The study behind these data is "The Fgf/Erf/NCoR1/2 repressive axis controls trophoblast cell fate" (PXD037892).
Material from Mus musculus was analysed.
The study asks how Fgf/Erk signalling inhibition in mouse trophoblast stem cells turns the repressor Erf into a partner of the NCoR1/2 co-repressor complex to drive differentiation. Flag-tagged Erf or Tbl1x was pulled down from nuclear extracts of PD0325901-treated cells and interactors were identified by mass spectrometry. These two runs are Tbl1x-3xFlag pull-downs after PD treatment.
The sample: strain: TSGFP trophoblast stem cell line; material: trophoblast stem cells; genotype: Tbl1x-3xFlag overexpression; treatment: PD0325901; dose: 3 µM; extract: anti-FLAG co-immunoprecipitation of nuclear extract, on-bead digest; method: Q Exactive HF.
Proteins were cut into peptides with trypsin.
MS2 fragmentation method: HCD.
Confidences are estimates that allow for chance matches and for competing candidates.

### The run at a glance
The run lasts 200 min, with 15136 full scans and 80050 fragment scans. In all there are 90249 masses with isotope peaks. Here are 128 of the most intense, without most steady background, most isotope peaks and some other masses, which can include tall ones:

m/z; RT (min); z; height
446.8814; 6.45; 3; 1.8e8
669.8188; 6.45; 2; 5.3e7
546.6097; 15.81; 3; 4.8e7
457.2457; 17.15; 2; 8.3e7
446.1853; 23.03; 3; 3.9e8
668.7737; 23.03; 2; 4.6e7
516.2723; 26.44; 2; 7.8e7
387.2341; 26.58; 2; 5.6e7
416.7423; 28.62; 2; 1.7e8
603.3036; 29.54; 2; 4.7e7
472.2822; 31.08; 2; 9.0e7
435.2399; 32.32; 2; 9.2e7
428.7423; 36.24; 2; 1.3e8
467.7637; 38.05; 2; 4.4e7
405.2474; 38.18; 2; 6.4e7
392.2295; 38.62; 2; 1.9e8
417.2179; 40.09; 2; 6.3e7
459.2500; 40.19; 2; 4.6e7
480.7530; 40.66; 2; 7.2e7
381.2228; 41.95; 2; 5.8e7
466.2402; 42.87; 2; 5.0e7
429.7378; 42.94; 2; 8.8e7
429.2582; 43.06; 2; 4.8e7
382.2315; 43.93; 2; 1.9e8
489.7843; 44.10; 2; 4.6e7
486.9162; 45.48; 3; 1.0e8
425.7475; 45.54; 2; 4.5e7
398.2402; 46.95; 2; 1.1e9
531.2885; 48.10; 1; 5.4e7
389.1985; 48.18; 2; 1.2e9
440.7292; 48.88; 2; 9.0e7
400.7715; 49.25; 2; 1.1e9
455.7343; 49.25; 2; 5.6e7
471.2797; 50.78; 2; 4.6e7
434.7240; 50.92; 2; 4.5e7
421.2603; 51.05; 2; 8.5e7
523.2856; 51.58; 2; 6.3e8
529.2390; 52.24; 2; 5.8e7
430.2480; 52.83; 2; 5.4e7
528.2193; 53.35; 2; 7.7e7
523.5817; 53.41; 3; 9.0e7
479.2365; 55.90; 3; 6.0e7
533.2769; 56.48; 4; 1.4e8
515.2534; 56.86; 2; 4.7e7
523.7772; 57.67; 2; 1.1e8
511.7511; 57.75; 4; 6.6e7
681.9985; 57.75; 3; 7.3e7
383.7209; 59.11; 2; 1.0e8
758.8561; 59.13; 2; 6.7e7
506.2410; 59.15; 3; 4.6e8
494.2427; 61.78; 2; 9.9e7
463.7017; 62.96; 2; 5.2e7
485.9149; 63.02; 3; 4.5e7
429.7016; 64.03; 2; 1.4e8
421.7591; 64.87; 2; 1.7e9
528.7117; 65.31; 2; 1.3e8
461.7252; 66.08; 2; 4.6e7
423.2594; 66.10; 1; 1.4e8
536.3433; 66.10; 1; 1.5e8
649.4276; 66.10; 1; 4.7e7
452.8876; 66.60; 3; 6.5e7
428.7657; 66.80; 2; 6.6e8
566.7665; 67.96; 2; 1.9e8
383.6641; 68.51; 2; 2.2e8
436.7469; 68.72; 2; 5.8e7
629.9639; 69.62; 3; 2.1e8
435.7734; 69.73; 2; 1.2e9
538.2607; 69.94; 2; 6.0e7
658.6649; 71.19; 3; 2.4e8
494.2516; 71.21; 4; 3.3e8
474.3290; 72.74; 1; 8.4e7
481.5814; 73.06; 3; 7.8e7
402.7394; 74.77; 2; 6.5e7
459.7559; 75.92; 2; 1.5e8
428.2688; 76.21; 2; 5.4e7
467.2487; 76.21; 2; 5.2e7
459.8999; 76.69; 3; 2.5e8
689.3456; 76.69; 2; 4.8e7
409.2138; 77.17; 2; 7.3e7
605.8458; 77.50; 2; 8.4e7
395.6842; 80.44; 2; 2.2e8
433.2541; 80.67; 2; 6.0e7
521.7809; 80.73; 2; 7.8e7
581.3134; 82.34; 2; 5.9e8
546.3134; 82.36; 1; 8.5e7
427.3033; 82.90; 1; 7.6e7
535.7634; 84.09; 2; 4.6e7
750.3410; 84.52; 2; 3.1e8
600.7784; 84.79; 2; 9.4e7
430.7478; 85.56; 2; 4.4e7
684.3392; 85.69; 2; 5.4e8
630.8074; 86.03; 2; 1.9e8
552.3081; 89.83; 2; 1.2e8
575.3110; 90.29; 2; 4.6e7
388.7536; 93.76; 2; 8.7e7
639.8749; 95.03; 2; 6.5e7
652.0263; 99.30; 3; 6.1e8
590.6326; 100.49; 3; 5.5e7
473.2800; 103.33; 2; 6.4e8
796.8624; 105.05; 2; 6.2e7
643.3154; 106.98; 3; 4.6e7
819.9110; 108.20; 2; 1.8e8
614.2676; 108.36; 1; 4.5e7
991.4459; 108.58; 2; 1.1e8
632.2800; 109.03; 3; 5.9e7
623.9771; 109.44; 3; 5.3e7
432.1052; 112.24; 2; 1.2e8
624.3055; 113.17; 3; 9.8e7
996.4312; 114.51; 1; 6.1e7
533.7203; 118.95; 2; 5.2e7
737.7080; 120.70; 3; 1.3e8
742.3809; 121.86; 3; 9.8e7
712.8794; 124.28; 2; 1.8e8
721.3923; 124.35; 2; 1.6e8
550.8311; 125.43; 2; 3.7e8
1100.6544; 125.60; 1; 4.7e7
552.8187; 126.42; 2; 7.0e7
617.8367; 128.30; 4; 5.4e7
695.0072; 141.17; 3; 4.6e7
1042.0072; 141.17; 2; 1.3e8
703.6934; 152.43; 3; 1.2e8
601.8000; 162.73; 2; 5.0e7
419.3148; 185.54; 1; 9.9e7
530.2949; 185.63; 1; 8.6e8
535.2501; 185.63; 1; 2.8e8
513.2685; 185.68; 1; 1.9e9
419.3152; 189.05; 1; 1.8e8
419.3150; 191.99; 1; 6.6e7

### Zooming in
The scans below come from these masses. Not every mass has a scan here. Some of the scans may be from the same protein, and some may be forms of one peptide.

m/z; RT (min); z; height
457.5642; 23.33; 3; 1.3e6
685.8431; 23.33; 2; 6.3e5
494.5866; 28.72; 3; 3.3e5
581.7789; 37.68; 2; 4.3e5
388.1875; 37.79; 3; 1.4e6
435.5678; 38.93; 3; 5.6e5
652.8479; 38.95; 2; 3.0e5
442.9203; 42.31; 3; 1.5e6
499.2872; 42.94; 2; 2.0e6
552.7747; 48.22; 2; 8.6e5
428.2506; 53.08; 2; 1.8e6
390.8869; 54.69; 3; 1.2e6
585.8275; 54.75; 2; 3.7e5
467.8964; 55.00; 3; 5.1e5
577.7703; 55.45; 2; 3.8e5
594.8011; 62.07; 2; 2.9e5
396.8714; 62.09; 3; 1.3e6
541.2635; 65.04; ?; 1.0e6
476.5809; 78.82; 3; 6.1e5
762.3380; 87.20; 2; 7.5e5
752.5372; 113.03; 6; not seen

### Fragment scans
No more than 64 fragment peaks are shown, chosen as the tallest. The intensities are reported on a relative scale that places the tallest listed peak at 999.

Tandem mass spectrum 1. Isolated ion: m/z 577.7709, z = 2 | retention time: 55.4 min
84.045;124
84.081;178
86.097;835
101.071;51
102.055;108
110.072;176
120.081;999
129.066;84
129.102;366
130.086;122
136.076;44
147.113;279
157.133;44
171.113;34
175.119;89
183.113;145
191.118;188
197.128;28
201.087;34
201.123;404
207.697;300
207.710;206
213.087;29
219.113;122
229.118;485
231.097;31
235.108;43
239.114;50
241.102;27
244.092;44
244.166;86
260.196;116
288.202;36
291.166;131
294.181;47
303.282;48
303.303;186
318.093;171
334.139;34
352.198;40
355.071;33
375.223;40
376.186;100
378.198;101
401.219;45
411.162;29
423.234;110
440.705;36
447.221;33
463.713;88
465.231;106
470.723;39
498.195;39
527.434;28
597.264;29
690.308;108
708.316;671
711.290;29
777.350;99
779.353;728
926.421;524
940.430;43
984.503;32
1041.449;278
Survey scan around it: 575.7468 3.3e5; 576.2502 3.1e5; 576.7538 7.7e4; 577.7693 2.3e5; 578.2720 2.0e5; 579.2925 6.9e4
Interpretation: LDFAENSSGSK, probability 99%
Source protein: Proliferation marker protein Ki-67 (Mki67, E9PVX6)
Assignments: E-H2O immonium 84.045, K-NH3 immonium 84.081, L/I immonium 86.097, E immonium 102.055, F immonium 120.081, y1-H2O 129.102, y1-NH3 130.086, y1 147.113, internal FA-CO 191.118, internal AE 201.087, a2 201.123, internal FA 219.113, b2 229.118, internal EN 244.092, y3 291.166, internal DFA 334.139, b3 376.186, y4 378.198, b4 447.221, y9 2+ 463.713, y5 465.231, b6 690.308, y7 708.316, y8 779.353, y9 926.421, y10 1041.449

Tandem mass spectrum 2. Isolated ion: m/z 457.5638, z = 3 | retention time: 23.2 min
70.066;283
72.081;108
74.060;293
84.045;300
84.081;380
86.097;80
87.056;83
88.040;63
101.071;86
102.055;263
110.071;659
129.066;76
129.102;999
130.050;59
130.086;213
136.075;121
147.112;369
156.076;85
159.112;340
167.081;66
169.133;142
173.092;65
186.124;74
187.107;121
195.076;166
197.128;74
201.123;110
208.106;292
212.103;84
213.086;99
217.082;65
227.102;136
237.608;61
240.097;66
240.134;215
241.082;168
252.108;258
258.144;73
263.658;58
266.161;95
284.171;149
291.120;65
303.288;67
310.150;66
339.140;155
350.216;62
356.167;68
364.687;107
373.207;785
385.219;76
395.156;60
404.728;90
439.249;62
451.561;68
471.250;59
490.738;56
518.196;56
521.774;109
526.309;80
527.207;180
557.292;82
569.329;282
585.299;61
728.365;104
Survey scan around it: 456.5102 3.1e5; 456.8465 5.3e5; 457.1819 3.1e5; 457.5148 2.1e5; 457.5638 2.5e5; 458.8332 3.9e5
Interpretation: QEATDEKPVPEK, probability 99%
Source protein: Proliferation marker protein Ki-67 (Mki67, E9PVX6)
Assignments: P immonium 70.066, V immonium 72.081, y1 2+ 74.060, E-H2O immonium 84.045, K-NH3 immonium 84.081, D immonium 88.040, a1 101.071, E immonium 102.055, y1-H2O 129.102, y1-NH3 130.086, y1 147.112, y3 2+ 187.107, b2-H2O 240.097, b2-NH3 241.082, y2-H2O 258.144, y3 373.207, y7-H2O 2+ 404.728, p-H2O 3+ 451.561, y8 2+ 471.250, b9-H2O 2+ 490.738, y9 2+ 521.774, b5-H2O 527.207, y10 2+ 557.292, y5 569.329

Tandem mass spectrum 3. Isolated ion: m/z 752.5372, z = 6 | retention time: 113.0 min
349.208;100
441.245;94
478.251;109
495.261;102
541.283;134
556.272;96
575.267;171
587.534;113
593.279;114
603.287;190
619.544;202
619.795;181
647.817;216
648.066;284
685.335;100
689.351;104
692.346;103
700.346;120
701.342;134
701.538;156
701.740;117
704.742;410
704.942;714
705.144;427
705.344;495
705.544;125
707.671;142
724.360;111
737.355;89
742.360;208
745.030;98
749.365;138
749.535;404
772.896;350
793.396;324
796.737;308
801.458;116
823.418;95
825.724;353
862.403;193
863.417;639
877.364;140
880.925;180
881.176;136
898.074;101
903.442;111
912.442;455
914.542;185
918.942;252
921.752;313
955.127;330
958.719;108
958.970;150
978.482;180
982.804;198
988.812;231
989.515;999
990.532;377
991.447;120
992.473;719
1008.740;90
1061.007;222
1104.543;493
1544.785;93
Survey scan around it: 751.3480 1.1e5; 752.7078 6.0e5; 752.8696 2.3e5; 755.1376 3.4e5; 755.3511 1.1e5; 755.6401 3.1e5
Interpretation: RQQGAHEERPQFSGDLFHPQELFQTPASGKDPVTVDETTK via the M+2 peak, probability 85%
Source protein: Proliferation marker protein Ki-67 (Mki67, E9PVX6)
Assignments: y3 349.208, internal PASGK 441.245, y4 478.251, y9 2+ 495.261, b5 541.283, internal PASGKD 556.272, b15 3+ 575.267, y5 593.279, y6 692.346, b18 3+ 707.671, p-NH3 6+ 749.365, p-NH3 6+ M+1 749.535, y15 2+ 772.896, y7 793.396, y22 3+ 796.737, y16 2+ 823.418, b21 3+ 825.724, b15 2+ 862.403, b22 3+ 863.417, b23 3+ 912.442, b16 2+ 918.942, b24 3+ 955.127, b25 3+ 988.812, y9 989.515, b17 2+ 992.473, b18 2+ 1061.007, y10 1104.543, y15 1544.785

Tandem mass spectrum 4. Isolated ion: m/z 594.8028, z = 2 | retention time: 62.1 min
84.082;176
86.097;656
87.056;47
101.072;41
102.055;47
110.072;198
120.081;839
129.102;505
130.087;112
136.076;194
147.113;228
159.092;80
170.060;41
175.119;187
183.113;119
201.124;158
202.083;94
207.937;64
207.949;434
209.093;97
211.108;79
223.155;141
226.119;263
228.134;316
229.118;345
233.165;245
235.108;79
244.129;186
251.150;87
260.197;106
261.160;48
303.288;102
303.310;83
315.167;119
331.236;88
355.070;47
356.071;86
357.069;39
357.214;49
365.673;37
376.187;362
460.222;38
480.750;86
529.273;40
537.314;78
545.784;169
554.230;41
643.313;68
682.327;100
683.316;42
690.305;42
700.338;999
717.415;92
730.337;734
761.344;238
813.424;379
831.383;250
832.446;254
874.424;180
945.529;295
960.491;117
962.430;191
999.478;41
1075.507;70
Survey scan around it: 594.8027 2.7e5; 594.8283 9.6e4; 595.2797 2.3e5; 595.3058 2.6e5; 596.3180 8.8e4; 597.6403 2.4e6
Interpretation: LDFIGNSTGHK, probability 99%
Source protein: Proliferation marker protein Ki-67 (Mki67, E9PVX6)
Assignments: K-NH3 immonium 84.082, L/I immonium 86.097, N immonium 87.056, H immonium 110.072, F immonium 120.081, y1-H2O 129.102, y1-NH3 130.087, y1 147.113, a2 201.124, internal NS 202.083, b2-H2O 211.108, b2 229.118, internal FI-CO 233.165, internal FI 261.160, b3 376.187, y9 2+ 480.750, y5 529.273, y6 643.313, y7-H2O 682.327, y7-NH3 683.316, y7 700.338, b7-NH3 730.337, y8 813.424, b8-NH3 831.383, y9 960.491, y10 1075.507
Likely also present: DKLDETGVALK, 2+, precursor 594.83. Ions: b2 244.129, y2 260.197, y3 331.236, b3 357.214, y7 717.415, y8 832.446, y9 945.529

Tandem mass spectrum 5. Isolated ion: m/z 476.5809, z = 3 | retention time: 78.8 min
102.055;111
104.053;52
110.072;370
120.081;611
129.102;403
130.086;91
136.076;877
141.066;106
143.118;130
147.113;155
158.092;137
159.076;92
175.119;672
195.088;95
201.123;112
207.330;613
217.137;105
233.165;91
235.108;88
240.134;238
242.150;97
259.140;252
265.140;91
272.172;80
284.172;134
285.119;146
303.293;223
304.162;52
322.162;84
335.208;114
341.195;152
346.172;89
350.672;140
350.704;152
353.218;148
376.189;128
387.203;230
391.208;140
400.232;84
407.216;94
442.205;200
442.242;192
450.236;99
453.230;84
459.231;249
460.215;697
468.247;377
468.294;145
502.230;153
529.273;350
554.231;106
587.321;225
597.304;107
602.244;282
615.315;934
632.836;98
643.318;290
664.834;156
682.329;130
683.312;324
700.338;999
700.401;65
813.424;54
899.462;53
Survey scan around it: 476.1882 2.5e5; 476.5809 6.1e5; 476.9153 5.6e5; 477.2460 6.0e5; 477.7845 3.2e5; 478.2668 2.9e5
Against scan 4, this peptide measures about 239.13 Da heavier. Recurring here: scan 4's y1, y5, y6, y7 and y8. Moved by the same mass: that scan's b2 to 468.247 (b4 here), b3 to 615.315 (b5 here).
Interpretation: (-17.03)-QKLDFIGNSTGHK, probability 99%
Source protein: Proliferation marker protein Ki-67 (Mki67, E9PVX6)
Assignments: H immonium 110.072, F immonium 120.081, y1-H2O 129.102, y1-NH3 130.086, internal TG-H2O 141.066, y1 147.113, internal TG 159.076, internal GH 195.088, b2 240.134, y5 2+ 265.140, y2 284.172, y6 2+ 322.162, b3-H2O 335.208, y3 341.195, y7 2+ 350.672, b3 353.218, internal LDF 376.189, y8 2+ 407.216, y4 442.242, b8 2+ 450.236, b4 468.247, y5 529.273, a5 587.321, b5-H2O 597.304, b5 615.315, y6 643.318, y7-H2O 682.329, y7-NH3 683.312, y7 700.338, y8 813.424, b8 899.462

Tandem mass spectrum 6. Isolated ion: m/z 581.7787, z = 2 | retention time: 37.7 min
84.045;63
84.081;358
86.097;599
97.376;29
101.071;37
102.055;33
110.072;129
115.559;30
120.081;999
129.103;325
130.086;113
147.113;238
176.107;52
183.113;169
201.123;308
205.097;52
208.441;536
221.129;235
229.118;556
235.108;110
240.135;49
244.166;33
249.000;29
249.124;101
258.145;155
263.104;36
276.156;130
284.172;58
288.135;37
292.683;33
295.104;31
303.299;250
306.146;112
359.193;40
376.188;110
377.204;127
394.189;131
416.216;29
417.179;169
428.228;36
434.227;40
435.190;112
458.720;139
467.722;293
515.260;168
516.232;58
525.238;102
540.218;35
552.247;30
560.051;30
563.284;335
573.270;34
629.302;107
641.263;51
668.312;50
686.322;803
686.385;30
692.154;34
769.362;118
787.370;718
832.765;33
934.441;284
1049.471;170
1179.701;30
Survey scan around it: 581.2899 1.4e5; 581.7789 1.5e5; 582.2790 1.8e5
Interpretation: LDFTGNSSGHK, probability 99%
Source protein: Proliferation marker protein Ki-67 (Mki67, E9PVX6)
Assignments: K-NH3 immonium 84.081, L/I immonium 86.097, H immonium 110.072, F immonium 120.081, y1-H2O 129.103, y1-NH3 130.086, y1 147.113, a2 201.123, b2 229.118, internal DF-CO 235.108, y5-H2O 2+ 249.124, internal DF 263.104, y2 284.172, y6-H2O 2+ 306.146, b3 376.188, y8 2+ 394.189, y4 428.228, y9-H2O 2+ 458.720, y9 2+ 467.722, y5 515.260, y10-H2O 2+ 516.232, y10 2+ 525.238, p-NH3 2+ 573.270, y6 629.302, y7-H2O 668.312, y7 686.322, y8-H2O 769.362, y8 787.370, y9 934.441, y10 1049.471

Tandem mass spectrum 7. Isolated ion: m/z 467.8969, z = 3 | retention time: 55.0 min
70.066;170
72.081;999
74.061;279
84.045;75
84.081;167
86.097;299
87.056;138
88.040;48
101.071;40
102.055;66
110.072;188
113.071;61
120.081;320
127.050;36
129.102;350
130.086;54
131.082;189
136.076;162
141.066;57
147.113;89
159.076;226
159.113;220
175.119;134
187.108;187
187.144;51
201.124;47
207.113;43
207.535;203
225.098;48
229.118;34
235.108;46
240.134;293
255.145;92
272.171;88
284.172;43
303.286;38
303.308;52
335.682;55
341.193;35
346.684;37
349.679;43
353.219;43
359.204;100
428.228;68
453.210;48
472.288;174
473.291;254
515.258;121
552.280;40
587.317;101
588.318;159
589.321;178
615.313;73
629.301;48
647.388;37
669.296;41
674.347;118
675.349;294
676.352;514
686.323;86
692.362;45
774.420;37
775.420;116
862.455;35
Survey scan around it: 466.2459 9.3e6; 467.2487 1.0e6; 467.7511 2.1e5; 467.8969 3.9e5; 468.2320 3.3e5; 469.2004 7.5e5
Relative to scan 6, the neutral mass is about 239.13 Da heavier. Shared peaks include that scan's y1, y2, y4, y5, y6 and y7. Moved by the same mass: that scan's b3 to 615.313 (b5 here).
Interpretation: (-17.03)-QKLDFTGNSSGHK, probability 99%
Source protein: Proliferation marker protein Ki-67 (Mki67, E9PVX6)
Assignments: y1 2+ 74.061, a1 84.045, K-NH3 immonium 84.081, L/I immonium 86.097, N immonium 87.056, D immonium 88.040, Q immonium 101.071, H immonium 110.072, F immonium 120.081, y1-H2O 129.102, y1-NH3 130.086, y1 147.113, b2 240.134, y2 284.172, y3 341.193, b6-H2O 2+ 349.679, b3 353.219, y4 428.228, y5 515.258, a5 587.317, b5 615.313, y6 629.301, y7-NH3 669.296, y7 686.323

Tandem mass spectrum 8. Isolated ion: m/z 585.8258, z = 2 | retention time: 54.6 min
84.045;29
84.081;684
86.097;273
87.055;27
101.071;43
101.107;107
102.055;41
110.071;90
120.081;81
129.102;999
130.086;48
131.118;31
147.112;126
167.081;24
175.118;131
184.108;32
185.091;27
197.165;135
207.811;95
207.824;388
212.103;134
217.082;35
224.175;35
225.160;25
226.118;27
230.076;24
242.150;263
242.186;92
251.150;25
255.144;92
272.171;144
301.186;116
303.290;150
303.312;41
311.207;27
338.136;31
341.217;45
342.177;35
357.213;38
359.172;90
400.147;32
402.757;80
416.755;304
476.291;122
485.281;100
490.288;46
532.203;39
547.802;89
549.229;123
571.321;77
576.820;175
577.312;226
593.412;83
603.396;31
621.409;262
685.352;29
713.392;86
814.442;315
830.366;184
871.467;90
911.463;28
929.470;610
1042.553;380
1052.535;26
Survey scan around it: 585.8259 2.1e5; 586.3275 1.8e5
Interpretation: KLDTEVNVPR, probability 99%
Source protein: Proliferation marker protein Ki-67 (Mki67, E9PVX6)
Assignments: E-H2O immonium 84.045, K-NH3 immonium 84.081, L/I immonium 86.097, N immonium 87.055, a1 101.107, E immonium 102.055, y1 175.118, b2-H2O 224.175, b2-NH3 225.160, b2 242.186, y2-NH3 255.144, y2 272.171, b3 357.213, y4 485.281, p-H2O 2+ 576.820, p-NH3 2+ 577.312, y6 713.392, y7 814.442, y8-H2O 911.463, y8 929.470, y9 1042.553

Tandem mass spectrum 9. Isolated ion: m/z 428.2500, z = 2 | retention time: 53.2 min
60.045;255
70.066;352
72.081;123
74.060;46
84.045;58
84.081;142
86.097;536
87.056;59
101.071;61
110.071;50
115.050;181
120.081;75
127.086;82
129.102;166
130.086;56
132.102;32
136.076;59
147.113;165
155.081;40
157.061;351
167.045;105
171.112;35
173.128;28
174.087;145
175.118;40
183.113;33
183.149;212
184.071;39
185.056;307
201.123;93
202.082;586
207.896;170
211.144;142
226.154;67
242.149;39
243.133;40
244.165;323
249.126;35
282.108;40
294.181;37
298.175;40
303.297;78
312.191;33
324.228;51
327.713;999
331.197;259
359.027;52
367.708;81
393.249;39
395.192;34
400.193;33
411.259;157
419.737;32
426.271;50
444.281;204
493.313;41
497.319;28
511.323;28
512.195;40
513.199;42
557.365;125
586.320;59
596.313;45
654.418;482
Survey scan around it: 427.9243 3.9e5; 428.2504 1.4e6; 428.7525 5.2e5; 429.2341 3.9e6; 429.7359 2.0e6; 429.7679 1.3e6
Interpretation: SNPLLSPK, probability 99%
Source protein: Proliferation marker protein Ki-67 (Mki67, E9PVX6)
Assignments: a1 60.045, P immonium 70.066, K-NH3 immonium 84.081, L/I immonium 86.097, N immonium 87.056, y1-H2O 129.102, y1-NH3 130.086, y1 147.113, internal LS-CO 173.128, a2 174.087, internal LS-H2O 183.113, internal PL-CO 183.149, b2-H2O 184.071, b2-NH3 185.056, internal LS 201.123, b2 202.082, internal PL 211.144, y2-H2O 226.154, y2 244.165, b3-NH3 282.108, internal LSP 298.175, internal PLL 324.228, y6 2+ 327.713, y3 331.197, b4-NH3 395.192, internal PLLS 411.259, p-NH3 2+ 419.737, y4-H2O 426.271, y4 444.281, y5 557.365, y6 654.418

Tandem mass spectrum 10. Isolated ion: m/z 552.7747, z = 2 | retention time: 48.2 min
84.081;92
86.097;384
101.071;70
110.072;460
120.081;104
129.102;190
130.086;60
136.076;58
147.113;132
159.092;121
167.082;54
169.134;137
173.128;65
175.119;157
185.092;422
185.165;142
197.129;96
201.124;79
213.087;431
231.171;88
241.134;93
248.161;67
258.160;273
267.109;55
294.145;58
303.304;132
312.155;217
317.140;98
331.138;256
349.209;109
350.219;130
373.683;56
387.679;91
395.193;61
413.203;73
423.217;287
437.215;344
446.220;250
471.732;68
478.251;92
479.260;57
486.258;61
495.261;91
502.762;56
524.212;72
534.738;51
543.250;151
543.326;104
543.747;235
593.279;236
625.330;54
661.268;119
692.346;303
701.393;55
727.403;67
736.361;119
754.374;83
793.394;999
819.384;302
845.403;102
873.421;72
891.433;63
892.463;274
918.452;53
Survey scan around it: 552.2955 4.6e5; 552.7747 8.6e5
Interpretation: DPVTVDETTK, probability 99%
Source protein: Proliferation marker protein Ki-67 (Mki67, E9PVX6)
Assignments: K-NH3 immonium 84.081, y1-H2O 129.102, y1-NH3 130.086, y1 147.113, a2 185.092, b2 213.087, y2 248.161, b3-H2O 294.145, b3 312.155, y3 349.209, b4-H2O 395.193, b4 413.203, y4 478.251, y9-H2O 2+ 486.258, y9 2+ 495.261, y5 593.279, y6 692.346, y7 793.394, y8 892.463

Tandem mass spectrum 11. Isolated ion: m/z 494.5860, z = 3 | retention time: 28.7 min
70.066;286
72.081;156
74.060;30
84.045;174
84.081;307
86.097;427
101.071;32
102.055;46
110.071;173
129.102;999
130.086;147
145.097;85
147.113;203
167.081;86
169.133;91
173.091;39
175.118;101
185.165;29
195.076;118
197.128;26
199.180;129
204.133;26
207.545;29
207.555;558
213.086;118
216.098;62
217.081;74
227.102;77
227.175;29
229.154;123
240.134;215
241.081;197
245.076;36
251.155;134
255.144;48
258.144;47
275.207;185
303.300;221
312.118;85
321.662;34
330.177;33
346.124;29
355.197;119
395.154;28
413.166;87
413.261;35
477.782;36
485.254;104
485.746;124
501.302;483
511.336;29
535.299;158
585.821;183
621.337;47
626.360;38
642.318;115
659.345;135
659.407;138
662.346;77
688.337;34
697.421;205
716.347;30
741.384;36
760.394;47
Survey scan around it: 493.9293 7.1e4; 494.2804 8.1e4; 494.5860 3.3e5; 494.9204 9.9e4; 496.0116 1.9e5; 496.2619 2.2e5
Interpretation: (-17.03)-QEATDEKPVPEKK, probability 99%
Source protein: Proliferation marker protein Ki-67 (Mki67, E9PVX6)
Assignments: P immonium 70.066, V immonium 72.081, y1 2+ 74.060, a1 84.045, K-NH3 immonium 84.081, Q immonium 101.071, E immonium 102.055, y1-H2O 129.102, y1-NH3 130.086, y1 147.113, a2 213.086, b2 241.081, y4 2+ 251.155, y2 275.207, b3 312.118, internal TDE 346.124, internal EKP 355.197, b4-H2O 395.154, b4 413.166, y7 2+ 413.261, y8 2+ 477.782, y4 501.302, y9 2+ 535.299, y10 2+ 585.821, y11 2+ 621.337, y6 697.421
Likely also present: LRNEEVIDVHKK, 3+, precursor 493.95. Ions: y4 511.336, y5 626.360, b5 642.318, b6 741.384

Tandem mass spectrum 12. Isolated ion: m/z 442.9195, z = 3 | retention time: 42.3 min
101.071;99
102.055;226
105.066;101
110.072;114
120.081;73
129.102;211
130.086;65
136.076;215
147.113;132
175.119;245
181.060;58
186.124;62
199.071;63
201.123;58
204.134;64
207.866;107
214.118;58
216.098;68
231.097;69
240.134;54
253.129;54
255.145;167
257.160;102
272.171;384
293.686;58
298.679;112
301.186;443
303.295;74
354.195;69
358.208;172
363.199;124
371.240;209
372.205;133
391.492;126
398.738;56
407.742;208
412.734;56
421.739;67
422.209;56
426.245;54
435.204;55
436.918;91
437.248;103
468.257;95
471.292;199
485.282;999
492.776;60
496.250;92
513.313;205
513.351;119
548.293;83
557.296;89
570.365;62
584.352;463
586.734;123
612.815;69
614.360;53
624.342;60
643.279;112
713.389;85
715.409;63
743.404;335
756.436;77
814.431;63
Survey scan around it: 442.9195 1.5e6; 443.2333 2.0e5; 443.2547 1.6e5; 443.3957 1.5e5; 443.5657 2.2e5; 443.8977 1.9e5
Compared with scan 8, the neutral mass is about 156.10 Da heavier. The peaks in common include that scan's y1, y2, y4 and y6. Shifted by that mass: scan 8's b3 to 513.313 (b4 here).
Interpretation: RKLDTEVNVPR, probability 99%
Source protein: Proliferation marker protein Ki-67 (Mki67, E9PVX6)
Assignments: E immonium 102.055, y1 175.119, y3 2+ 186.124, internal VN 214.118, internal TE 231.097, y2-NH3 255.145, b4 2+ 257.160, y2 272.171, b5-H2O 2+ 298.679, b6-H2O 2+ 363.199, y3 371.240, b6 2+ 372.205, b7-H2O 2+ 412.734, b7 2+ 421.739, p-H2O 3+ 436.918, p-NH3 3+ 437.248, y4-NH3 468.257, y4 485.282, b4 513.313, y5 584.352, b5 614.360, y6 713.389, a6 715.409, b6 743.404

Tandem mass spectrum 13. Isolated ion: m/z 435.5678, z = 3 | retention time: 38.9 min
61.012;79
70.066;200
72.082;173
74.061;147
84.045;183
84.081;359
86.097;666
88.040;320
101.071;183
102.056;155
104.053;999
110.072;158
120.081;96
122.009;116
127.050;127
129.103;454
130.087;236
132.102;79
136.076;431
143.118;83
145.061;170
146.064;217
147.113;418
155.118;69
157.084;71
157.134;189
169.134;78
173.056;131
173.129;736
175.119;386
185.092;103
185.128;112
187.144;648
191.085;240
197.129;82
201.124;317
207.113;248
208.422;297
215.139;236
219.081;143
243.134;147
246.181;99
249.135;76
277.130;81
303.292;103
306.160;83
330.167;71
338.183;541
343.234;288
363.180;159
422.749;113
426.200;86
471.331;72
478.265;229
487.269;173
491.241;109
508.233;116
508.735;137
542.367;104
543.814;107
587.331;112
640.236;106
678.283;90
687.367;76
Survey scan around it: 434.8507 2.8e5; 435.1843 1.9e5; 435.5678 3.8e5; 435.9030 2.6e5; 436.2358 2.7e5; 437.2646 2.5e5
Interpretation: MSLESSQAKPVK, probability 99%
Source protein: Proliferation marker protein Ki-67 (Mki67, E9PVX6)
Assignments: P immonium 70.066, V immonium 72.082, y1 2+ 74.061, E-H2O immonium 84.045, K-NH3 immonium 84.081, L/I immonium 86.097, Q immonium 101.071, E immonium 102.056, M immonium 104.053, y1-H2O 129.103, y1-NH3 130.087, y1 147.113, a2 191.085, b2 219.081, y2 246.181, internal SLE 330.167, y3 343.234, y8 2+ 422.749, y4 471.331, y9-H2O 2+ 478.265, y9 2+ 487.269, y5 542.367, y10 2+ 543.814, y11 2+ 587.331

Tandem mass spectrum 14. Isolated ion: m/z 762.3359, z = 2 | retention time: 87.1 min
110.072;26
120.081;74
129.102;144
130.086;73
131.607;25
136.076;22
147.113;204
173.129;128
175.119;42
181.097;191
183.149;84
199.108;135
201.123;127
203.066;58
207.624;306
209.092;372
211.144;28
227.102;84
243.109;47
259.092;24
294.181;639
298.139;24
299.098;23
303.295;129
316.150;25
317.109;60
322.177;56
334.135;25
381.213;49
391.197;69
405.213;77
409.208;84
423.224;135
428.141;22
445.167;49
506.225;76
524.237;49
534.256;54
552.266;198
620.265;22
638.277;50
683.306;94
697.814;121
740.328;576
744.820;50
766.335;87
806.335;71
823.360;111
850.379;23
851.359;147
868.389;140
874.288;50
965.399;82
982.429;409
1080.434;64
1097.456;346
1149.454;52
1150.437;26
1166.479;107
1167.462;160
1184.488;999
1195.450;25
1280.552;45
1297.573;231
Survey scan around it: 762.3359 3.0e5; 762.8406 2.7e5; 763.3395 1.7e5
Interpretation: EPISDNQGMEEFK, probability 99%
Source protein: Proliferation marker protein Ki-67 (Mki67, E9PVX6)
Assignments: F immonium 120.081, y1-H2O 129.102, y1-NH3 130.086, y1 147.113, internal IS-CO 173.129, internal PI-CO 183.149, a2 199.108, internal IS 201.123, internal SD 203.066, b2-H2O 209.092, internal PI 211.144, b2 227.102, internal NQ 243.109, internal EE 259.092, y2 294.181, internal ISD-H2O 298.139, internal SDN-H2O 299.098, internal ISD 316.150, internal SDN 317.109, b3-H2O 322.177, y3-H2O 405.213, b4-H2O 409.208, y3 423.224, internal SDNQ 445.167, b5-H2O 524.237, y4-H2O 534.256, y4 552.266, b6-H2O 638.277, y5 683.306, y12 2+ 697.814, y6 740.328, b7-H2O 766.335, b8-H2O 823.360, y7-H2O 850.379, y7-NH3 851.359, y7 868.389, y8-NH3 965.399, y8 982.429, y9-NH3 1080.434, y9 1097.456, y10-H2O 1166.479, y10-NH3 1167.462, y10 1184.488, y11-NH3 1280.552, y11 1297.573

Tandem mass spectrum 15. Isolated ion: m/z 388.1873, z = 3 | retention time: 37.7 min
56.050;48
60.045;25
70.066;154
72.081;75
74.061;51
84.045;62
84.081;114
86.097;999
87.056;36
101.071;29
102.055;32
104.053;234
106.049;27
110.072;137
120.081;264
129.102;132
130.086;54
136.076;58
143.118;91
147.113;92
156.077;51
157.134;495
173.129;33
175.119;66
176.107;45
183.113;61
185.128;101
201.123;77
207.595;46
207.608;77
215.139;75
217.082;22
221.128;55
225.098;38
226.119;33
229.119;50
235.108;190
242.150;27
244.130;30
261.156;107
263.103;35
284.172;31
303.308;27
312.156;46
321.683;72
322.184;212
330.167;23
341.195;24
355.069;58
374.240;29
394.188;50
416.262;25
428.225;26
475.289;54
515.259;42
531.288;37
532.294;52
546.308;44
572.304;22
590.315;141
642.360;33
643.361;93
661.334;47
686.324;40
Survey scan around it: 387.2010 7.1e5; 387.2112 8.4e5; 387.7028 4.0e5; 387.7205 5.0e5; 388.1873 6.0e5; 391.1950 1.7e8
Same neutral mass as scan 6, at another charge and at about the same time. The peaks in common include that scan's b2, y1, y2, y4, y5, y7 and y8 2+.
Interpretation: LDFTGNSSGHK, probability 99%
Source protein: Proliferation marker protein Ki-67 (Mki67, E9PVX6)
Assignments: S immonium 60.045, y1 2+ 74.061, K-NH3 immonium 84.081, L/I immonium 86.097, N immonium 87.056, H immonium 110.072, F immonium 120.081, y1-H2O 129.102, y1-NH3 130.086, y1 147.113, a2 201.123, b2 229.119, y2 284.172, y3 341.195, y8 2+ 394.188, y4 428.225, y5 515.259, y7 686.324

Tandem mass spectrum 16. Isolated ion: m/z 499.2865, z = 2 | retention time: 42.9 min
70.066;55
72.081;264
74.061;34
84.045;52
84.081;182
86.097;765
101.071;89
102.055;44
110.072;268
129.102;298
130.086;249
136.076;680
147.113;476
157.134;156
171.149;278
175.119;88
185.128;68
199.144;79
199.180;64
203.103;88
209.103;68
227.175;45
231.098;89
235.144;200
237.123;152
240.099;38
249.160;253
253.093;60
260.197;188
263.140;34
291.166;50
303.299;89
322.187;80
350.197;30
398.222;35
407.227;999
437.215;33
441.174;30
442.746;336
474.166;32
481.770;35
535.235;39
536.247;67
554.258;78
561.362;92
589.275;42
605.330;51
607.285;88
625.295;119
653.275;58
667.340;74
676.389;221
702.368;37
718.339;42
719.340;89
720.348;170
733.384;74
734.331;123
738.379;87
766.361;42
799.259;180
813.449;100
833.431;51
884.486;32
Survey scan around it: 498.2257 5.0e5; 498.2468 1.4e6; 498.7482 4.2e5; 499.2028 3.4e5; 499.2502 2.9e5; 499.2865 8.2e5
Interpretation: LAHDTSILK, probability 99%
Source protein: Proliferation marker protein Ki-67 (Mki67, E9PVX6)
Assignments: T immonium 74.061, K-NH3 immonium 84.081, L/I immonium 86.097, H immonium 110.072, y1-H2O 129.102, y1-NH3 130.086, y1 147.113, a2 157.134, b2 185.128, internal IL-CO 199.180, internal AH 209.103, internal IL 227.175, internal HD 253.093, y2 260.197, b3 322.187, y7-H2O 2+ 398.222, y7 2+ 407.227, b4 437.215, internal HDTS 441.174, y8 2+ 442.746, y5 561.362, b6-H2O 607.285, b6 625.295, y6 676.389, b7 738.379, y7 813.449, y8 884.486

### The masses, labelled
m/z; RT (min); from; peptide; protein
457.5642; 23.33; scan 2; QEATDEKPVPEK; Mki67
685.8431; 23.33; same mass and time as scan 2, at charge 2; QEATDEKPVPEK; Mki67
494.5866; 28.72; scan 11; (-17.03)-QEATDEKPVPEKK; Mki67
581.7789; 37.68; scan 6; LDFTGNSSGHK; Mki67
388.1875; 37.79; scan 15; LDFTGNSSGHK; Mki67
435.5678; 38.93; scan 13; MSLESSQAKPVK; Mki67
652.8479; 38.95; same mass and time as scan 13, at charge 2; MSLESSQAKPVK; Mki67
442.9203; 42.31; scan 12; RKLDTEVNVPR; Mki67
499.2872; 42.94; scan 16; LAHDTSILK; Mki67
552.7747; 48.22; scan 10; DPVTVDETTK; Mki67
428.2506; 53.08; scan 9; SNPLLSPK; Mki67
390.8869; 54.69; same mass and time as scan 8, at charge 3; KLDTEVNVPR; Mki67
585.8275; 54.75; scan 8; KLDTEVNVPR; Mki67
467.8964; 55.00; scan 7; (-17.03)-QKLDFTGNSSGHK; Mki67
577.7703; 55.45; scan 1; LDFAENSSGSK; Mki67
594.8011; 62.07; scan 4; LDFIGNSTGHK; Mki67
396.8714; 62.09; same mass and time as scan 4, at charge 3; LDFIGNSTGHK; Mki67
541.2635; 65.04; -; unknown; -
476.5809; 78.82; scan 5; (-17.03)-QKLDFIGNSTGHK; Mki67
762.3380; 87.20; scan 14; EPISDNQGMEEFK; Mki67
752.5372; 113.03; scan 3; RQQGAHEERPQFSGDLFHPQELFQTPASGKDPVTVDETTK via the M+2 peak; Mki67

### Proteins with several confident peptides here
- Scans 1, 2, 3, 4, 5, 6, 7, 8, 9, 10, 11, 12, 13, 14, 15 and 16: 15 peptides of Proliferation marker protein Ki-67 (Mki67, E9PVX6). These scans cover residues 1781-1820, 1887-1899, 2008-2020, 2178-2189, 2248-2258, 2490-2500, 2589-2601, 2877-2885, 2929-2936 and 2958-2970 of its 3177 residues.